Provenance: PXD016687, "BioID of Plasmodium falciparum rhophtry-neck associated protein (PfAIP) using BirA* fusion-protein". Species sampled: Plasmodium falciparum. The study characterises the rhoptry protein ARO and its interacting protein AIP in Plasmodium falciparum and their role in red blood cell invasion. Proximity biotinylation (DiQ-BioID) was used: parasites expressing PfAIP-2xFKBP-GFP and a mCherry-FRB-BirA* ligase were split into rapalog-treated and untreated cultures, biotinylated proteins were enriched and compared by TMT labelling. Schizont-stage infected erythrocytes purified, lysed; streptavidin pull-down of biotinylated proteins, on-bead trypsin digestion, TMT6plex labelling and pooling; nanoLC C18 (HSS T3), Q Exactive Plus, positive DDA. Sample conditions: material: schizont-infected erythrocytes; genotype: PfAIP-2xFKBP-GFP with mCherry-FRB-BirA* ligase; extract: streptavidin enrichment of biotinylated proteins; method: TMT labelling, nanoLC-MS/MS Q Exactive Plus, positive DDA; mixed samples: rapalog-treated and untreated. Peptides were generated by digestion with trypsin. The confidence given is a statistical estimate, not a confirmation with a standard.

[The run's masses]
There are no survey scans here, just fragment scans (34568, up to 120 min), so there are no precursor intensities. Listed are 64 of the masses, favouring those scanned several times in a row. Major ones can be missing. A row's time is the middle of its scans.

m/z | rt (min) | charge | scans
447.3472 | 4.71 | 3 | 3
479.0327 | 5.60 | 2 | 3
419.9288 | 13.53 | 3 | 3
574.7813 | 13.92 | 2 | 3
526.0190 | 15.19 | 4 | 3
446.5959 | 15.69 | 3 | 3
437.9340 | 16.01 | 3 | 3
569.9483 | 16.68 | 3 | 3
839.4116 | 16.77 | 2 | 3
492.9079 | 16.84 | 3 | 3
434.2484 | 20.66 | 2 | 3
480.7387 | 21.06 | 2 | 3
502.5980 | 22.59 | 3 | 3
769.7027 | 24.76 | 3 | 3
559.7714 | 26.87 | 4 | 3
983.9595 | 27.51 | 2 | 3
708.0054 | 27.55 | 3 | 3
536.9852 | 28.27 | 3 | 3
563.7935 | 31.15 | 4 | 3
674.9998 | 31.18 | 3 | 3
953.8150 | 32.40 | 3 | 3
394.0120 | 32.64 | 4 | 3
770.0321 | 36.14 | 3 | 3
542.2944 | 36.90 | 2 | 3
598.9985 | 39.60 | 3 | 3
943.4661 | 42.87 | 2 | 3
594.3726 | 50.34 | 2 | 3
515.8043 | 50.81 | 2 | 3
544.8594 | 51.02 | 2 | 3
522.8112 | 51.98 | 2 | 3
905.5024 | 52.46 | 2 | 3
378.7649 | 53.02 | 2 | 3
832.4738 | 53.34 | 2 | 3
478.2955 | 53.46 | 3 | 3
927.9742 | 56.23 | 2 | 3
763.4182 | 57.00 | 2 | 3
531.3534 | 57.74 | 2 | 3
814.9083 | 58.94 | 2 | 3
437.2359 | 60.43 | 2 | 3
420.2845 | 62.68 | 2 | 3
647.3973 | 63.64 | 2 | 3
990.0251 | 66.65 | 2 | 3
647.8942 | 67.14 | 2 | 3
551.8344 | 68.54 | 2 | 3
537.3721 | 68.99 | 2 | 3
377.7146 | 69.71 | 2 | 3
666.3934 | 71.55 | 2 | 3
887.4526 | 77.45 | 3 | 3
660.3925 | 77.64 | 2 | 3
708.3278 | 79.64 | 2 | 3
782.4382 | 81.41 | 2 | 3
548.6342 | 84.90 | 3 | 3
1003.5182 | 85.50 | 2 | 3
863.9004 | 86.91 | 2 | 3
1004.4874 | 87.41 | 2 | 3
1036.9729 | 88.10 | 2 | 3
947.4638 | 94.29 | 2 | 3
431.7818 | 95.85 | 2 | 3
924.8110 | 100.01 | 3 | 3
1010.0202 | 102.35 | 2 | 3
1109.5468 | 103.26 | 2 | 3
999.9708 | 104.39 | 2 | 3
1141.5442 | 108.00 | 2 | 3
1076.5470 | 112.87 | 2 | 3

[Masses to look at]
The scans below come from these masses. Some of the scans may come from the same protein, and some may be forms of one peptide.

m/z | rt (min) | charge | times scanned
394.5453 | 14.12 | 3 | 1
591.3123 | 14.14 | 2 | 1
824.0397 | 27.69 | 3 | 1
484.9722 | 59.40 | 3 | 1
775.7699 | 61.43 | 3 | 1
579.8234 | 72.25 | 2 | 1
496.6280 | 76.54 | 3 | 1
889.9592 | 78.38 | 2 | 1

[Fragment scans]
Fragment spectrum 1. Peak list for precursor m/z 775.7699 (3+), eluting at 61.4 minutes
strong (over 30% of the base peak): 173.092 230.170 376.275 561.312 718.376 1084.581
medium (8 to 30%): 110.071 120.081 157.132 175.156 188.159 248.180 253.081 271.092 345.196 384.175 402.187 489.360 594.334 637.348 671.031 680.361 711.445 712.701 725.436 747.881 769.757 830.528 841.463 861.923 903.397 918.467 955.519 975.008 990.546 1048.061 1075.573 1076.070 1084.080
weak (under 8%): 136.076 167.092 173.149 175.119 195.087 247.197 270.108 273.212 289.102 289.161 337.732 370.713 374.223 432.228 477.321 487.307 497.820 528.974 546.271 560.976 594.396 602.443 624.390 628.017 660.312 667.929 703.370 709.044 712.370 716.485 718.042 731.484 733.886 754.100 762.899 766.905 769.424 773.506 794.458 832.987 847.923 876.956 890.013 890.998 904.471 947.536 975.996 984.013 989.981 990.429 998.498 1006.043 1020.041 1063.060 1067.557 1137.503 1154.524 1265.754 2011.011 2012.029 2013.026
Peptide call: (tmt)-DSNNNESFK(tmt)GGNILK(tmt) as its M+1 isotope
Assignment confidence: high
Fragment annotation: 120.08: immonium F, 230.17: whole tag, 345.20: b1, 376.28: y1, 432.23: b2, 489.36: y2, 546.27: b3, 594.40: y7(2+), 602.44: y3, 660.31: b4, 667.93: y8(2+), 711.45: y9(2+), 716.49: y4, 747.88: b9(2+), 769.42: p-H2O(3+), 769.76: p-NH3(3+), 773.51: y5, 830.53: y6, 832.99: y11(2+), 861.92: b12(2+), 890.01: y12(2+), 903.40: b6, 918.47: b13(2+), 975.01: b14(2+), 990.43: b7, 990.55: y14(2+), 1137.50: b8

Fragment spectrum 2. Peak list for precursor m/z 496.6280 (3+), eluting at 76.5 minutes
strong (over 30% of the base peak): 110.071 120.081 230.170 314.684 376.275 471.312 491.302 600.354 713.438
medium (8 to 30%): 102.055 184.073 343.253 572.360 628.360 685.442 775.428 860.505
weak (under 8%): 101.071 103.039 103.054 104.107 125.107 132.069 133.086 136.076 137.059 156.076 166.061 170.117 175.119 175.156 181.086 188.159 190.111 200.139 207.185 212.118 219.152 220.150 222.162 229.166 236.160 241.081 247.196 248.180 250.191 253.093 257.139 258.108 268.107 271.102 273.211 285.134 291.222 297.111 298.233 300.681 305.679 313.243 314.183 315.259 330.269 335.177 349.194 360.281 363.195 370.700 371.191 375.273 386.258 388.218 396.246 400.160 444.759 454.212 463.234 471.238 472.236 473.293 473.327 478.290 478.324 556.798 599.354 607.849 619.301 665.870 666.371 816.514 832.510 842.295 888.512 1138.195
Peptide call: (tmt)-IQEIFHDK(tmt)
Assignment confidence: high
Fragment annotation: 101.07: immonium Q, 102.06: immonium E, 110.07: immonium H, 120.08: immonium F, 230.17: whole tag, 253.09: int(HD), 257.14: int(FH-CO), 258.11: int(QE), 285.13: int(FH), 305.68: y3-H2O(2+), 314.68: y3(2+), 315.26: a1, 343.25: b1, 371.19: int(QEI), 376.28: y1, 388.22: y4(2+), 400.16: int(FHD), 444.76: y5(2+), 471.31: b2, 473.29: y2-H2O, 491.30: y2, 556.80: b7(2+), 572.36: a3, 600.35: b3, 628.36: y3, 685.44: a4, 713.44: b4, 775.43: y4, 832.51: a5, 860.51: b5, 888.51: y5

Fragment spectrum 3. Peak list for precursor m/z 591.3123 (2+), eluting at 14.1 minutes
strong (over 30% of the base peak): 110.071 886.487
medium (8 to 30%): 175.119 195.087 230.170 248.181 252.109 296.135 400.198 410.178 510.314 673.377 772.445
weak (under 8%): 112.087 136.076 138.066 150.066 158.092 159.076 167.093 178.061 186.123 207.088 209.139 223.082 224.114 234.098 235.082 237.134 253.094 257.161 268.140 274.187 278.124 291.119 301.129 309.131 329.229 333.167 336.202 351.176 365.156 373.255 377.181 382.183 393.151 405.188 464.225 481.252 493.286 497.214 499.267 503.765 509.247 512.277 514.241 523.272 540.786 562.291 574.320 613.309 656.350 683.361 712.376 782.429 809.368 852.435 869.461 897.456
Peptide call: TGHNVYHVVR
Assignment confidence: high
Fragment annotation: 110.07: immonium H, 112.09: immonium R-NH3, 136.08: immonium Y, 158.09: y1-NH3, 159.08: b2, 167.09: int(GH-CO), 175.12: y1, 195.09: int(GH), 209.14: int(HV-CO), 224.11: int(HN-CO), 237.13: int(HV), 252.11: int(HN), 257.16: y2-NH3, 268.14: a3, 274.19: y2, 278.12: b3-H2O, 296.14: b3, 301.13: int(YH), 309.13: int(GHN), 336.20: int(HVV), 351.18: int(HNV), 373.26: y3, 377.18: int(NVY), 382.18: a4, 393.15: b4-NH3, 400.20: int(VYH), 405.19: b7(2+), 410.18: b4, 481.25: a5, 493.29: y4-NH3, 499.27: int(VYHV), 503.77: y8-NH3(2+), 509.25: b5, 510.31: y4, 512.28: y8(2+), 514.24: int(HNVY), 540.79: y9(2+), 656.35: y5-NH3, 673.38: y5, 772.45: y6, 809.37: b7, 869.46: y7-NH3, 886.49: y7

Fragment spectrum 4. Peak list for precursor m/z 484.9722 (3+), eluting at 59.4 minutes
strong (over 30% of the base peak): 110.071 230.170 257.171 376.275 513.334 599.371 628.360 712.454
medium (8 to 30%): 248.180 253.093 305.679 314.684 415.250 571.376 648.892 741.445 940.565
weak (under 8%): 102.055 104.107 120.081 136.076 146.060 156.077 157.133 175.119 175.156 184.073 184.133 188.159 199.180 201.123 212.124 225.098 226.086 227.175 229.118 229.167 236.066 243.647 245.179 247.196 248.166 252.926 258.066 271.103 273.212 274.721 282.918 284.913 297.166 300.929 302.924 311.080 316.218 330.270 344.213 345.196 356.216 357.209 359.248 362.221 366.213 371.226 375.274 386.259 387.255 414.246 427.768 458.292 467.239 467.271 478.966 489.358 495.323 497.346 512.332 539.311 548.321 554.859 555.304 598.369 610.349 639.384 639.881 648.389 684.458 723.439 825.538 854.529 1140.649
Peptide call: (tmt)-NAALLIDHK(tmt)
Assignment confidence: high
Fragment annotation: 110.07: immonium H, 199.18: int(LL-CO), 201.12: int(ID-CO), 225.10: int(DH-CO), 227.18: int(LL), 229.12: int(ID), 230.17: whole tag, 253.09: int(DH), 257.17: y2(2+), 305.68: y3-H2O(2+), 314.68: y3(2+), 316.22: a1, 344.21: b1, 359.25: y1-NH3, 362.22: y4-H2O(2+), 371.23: y4(2+), 376.28: y1, 387.26: a2, 415.25: b2, 427.77: y5(2+), 458.29: a3, 478.97: p-H2O(3+), 495.32: y2-H2O, 513.33: y2, 539.31: b8(2+), 571.38: a4, 599.37: b4, 610.35: y3-H2O, 628.36: y3, 684.46: a5, 712.45: b5, 723.44: y4-H2O, 741.45: y4, 825.54: b6, 854.53: y5, 940.57: b7

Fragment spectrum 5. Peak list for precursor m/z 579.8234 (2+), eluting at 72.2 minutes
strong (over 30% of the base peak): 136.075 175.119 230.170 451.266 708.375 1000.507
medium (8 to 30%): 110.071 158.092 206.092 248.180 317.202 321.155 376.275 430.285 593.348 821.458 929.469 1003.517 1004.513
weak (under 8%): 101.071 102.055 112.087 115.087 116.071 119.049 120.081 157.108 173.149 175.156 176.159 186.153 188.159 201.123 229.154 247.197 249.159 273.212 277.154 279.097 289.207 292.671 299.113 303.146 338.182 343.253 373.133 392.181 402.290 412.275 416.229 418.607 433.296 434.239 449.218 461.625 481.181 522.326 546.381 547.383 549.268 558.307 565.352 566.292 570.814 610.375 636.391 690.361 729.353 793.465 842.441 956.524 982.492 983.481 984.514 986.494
Peptide call: (tmt)-SLYDLYR
Assignment confidence: high
Fragment annotation: 112.09: immonium R-NH3, 136.08: immonium Y, 157.11: y1-H2O, 158.09: y1-NH3, 175.12: y1, 230.17: whole tag, 249.16: int(LY-CO), 277.15: int(LY), 279.10: int(YD), 289.21: a1, 317.20: b1, 321.16: y2-NH3, 338.18: y2, 392.18: int(LYD), 402.29: a2, 412.28: b2-H2O, 430.29: b2, 434.24: y3-NH3, 451.27: y3, 549.27: y4-NH3, 565.35: a3, 566.29: y4, 570.81: p-H2O(2+), 593.35: b3, 690.36: b4-H2O, 708.38: b4, 729.35: y5, 793.47: a5, 821.46: b5, 842.44: y6, 956.52: a6, 984.51: b6

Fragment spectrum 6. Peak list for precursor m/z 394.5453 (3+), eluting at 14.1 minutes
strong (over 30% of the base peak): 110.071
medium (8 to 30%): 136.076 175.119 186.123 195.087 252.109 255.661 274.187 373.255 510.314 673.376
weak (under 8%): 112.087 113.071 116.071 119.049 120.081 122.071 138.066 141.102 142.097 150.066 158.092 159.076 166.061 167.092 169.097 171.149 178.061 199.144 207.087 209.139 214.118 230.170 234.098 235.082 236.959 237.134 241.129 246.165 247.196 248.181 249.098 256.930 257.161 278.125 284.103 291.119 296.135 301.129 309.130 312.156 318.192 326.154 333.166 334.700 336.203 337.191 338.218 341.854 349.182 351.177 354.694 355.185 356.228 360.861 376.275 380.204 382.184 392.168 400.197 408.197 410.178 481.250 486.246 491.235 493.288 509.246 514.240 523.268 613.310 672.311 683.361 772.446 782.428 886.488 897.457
The same neutral mass as scan 3, in a different charge state and at about the same time. The peaks in common include that scan's b5, y1, y2, y3, y4, y5, y6 and y7.
Peptide call: TGHNVYHVVR
Assignment confidence: high
Fragment annotation: 110.07: immonium H, 112.09: immonium R-NH3, 136.08: immonium Y, 158.09: y1-NH3, 159.08: b2, 167.09: int(GH-CO), 171.15: int(VV-CO), 175.12: y1, 186.12: int(NV-CO), 195.09: int(GH), 199.14: int(VV), 209.14: int(HV-CO), 214.12: int(NV), 237.13: int(HV), 252.11: int(HN), 255.66: y4(2+), 257.16: y2-NH3, 274.19: y2, 278.13: b3-H2O, 296.14: b3, 301.13: int(YH), 309.13: int(GHN), 336.20: int(HVV), 337.19: y5(2+), 341.85: y8(3+), 351.18: int(HNV), 356.23: y3-NH3, 360.86: y9(3+), 373.26: y3, 382.18: a4, 392.17: b4-H2O, 400.20: int(VYH), 408.20: int(GHNV), 410.18: b4, 481.25: a5, 491.24: b5-H2O, 493.29: y4-NH3, 509.25: b5, 510.31: y4, 514.24: int(HNVY), 672.31: b6, 673.38: y5, 772.45: y6, 886.49: y7

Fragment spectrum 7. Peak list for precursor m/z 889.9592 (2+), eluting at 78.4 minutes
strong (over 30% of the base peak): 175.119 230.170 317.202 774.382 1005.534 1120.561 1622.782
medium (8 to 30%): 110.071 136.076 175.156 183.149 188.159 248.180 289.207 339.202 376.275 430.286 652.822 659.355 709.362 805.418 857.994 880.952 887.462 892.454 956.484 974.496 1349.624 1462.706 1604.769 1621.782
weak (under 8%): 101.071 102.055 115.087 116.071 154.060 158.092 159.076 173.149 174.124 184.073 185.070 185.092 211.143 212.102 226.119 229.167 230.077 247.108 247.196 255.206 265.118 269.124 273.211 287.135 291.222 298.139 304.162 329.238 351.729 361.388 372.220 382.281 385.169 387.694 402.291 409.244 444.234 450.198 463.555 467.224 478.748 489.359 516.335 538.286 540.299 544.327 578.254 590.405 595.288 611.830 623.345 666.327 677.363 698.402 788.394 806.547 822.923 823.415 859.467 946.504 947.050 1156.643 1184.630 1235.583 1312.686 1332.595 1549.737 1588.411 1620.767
Peptide call: (tmt)-SLNDDLSPLQYER
Assignment confidence: high
Fragment annotation: 101.07: immonium Q, 102.06: immonium E, 136.08: immonium Y, 158.09: y1-NH3, 175.12: y1, 183.15: int(PL-CO), 185.09: int(SP), 211.14: int(PL), 230.08: int(ND), 230.17: whole tag, 287.14: y2-NH3, 289.21: a1, 304.16: y2, 317.20: b1, 339.20: int(PLQ), 402.29: a2, 430.29: b2, 450.20: y3-NH3, 467.22: y3, 516.34: a3, 544.33: b3, 578.25: y4-NH3, 595.29: y4, 659.36: b4, 774.38: b5, 788.39: y6-NH3, 805.42: y6, 859.47: a6, 880.95: p-H2O(2+), 887.46: b6, 892.45: y7, 946.50: a7, 956.48: b7-H2O, 974.50: b7, 1005.53: y8, 1120.56: y9, 1156.64: a9, 1184.63: b9, 1235.58: y10, 1312.69: b10, 1332.60: y11-NH3, 1349.62: y11, 1462.71: y12

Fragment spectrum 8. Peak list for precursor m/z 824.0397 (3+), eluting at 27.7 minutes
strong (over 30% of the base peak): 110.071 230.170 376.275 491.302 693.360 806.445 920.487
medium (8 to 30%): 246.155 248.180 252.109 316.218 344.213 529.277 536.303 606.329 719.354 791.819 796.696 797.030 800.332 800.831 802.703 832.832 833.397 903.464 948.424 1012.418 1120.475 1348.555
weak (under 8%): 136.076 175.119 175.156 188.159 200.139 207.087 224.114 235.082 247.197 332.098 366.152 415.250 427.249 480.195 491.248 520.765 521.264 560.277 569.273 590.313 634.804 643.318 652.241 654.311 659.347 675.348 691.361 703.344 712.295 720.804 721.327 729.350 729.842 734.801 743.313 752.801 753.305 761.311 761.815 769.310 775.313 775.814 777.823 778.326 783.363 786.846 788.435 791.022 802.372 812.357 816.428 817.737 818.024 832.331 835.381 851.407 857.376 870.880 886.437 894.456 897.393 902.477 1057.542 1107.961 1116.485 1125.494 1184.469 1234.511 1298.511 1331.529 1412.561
Peptide call: (tmt)-NM(ox)YEN(deam)NGDNNHNISDDK(tmt) as its M+1 isotope
Assignment confidence: fairly high
Fragment annotation: 110.07: immonium H, 136.08: immonium Y, 224.11: int(NH-CO), 230.17: whole tag, 246.16: y2(2+), 252.11: int(NH), 316.22: a1, 344.21: b1, 366.15: int(NNH), 376.28: y1, 427.25: b2-CH4SO, 480.20: int(NNHN), 491.25: b2, 491.30: y2, 520.77: y7-NH3(2+), 521.26: y7-NH3(2+)+i, 529.28: y7(2+), 590.31: b3-CH4SO, 606.33: y3, 634.80: y9-NH3(2+), 643.32: y9(2+), 654.31: b3, 675.35: y4-H2O, 693.36: y4, 719.35: b4-CH4SO, 729.35: y11(2+), 775.31: b11(2+), 775.81: b11(2+)+i, 788.44: y5-H2O, 802.37: p-CH4SO(3+), 802.70: p-CH4SO(3+)+i, 806.45: y5, 818.02: p-NH3(3+), 832.33: b12(2+), 832.83: b12(2+)+i, 902.48: y6-H2O, 903.46: y6-NH3, 920.49: y6, 948.42: b6-CH4SO, 1012.42: b6, 1057.54: y7, 1120.48: b8-CH4SO, 1184.47: b8, 1234.51: b9-CH4SO, 1298.51: b9, 1348.56: b10-CH4SO, 1412.56: b10

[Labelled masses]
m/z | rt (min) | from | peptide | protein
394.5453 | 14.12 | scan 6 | TGHNVYHVVR | Probable ATP-dependent 6-phosphofructokinase (Q8I2Z8)
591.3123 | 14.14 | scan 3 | TGHNVYHVVR | Probable ATP-dependent 6-phosphofructokinase (Q8I2Z8)
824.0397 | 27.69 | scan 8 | (tmt)-NM(ox)YEN(deam)NGDNNHNISDDK(tmt) as its M+1 isotope | Probable ATP-dependent 6-phosphofructokinase (Q8I2Z8)
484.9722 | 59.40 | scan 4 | (tmt)-NAALLIDHK(tmt) | Probable ATP-dependent 6-phosphofructokinase (Q8I2Z8)
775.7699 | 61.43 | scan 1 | (tmt)-DSNNNESFK(tmt)GGNILK(tmt) as its M+1 isotope | Probable ATP-dependent 6-phosphofructokinase (Q8I2Z8)
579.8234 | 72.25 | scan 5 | (tmt)-SLYDLYR | Probable ATP-dependent 6-phosphofructokinase (Q8I2Z8)
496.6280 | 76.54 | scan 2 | (tmt)-IQEIFHDK(tmt) | Probable ATP-dependent 6-phosphofructokinase (Q8I2Z8)
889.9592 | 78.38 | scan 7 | (tmt)-SLNDDLSPLQYER | Probable ATP-dependent 6-phosphofructokinase (Q8I2Z8)

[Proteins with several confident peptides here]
- Scans 1, 2, 3, 4, 5, 6, 7 and 8: 7 peptides of Probable ATP-dependent 6-phosphofructokinase (PF3D7_0915400, Q8I2Z8). These scans cover residues 103-115, 167-181, 347-356, 536-544, 610-616, 661-677 and 835-842 of its 1418 residues.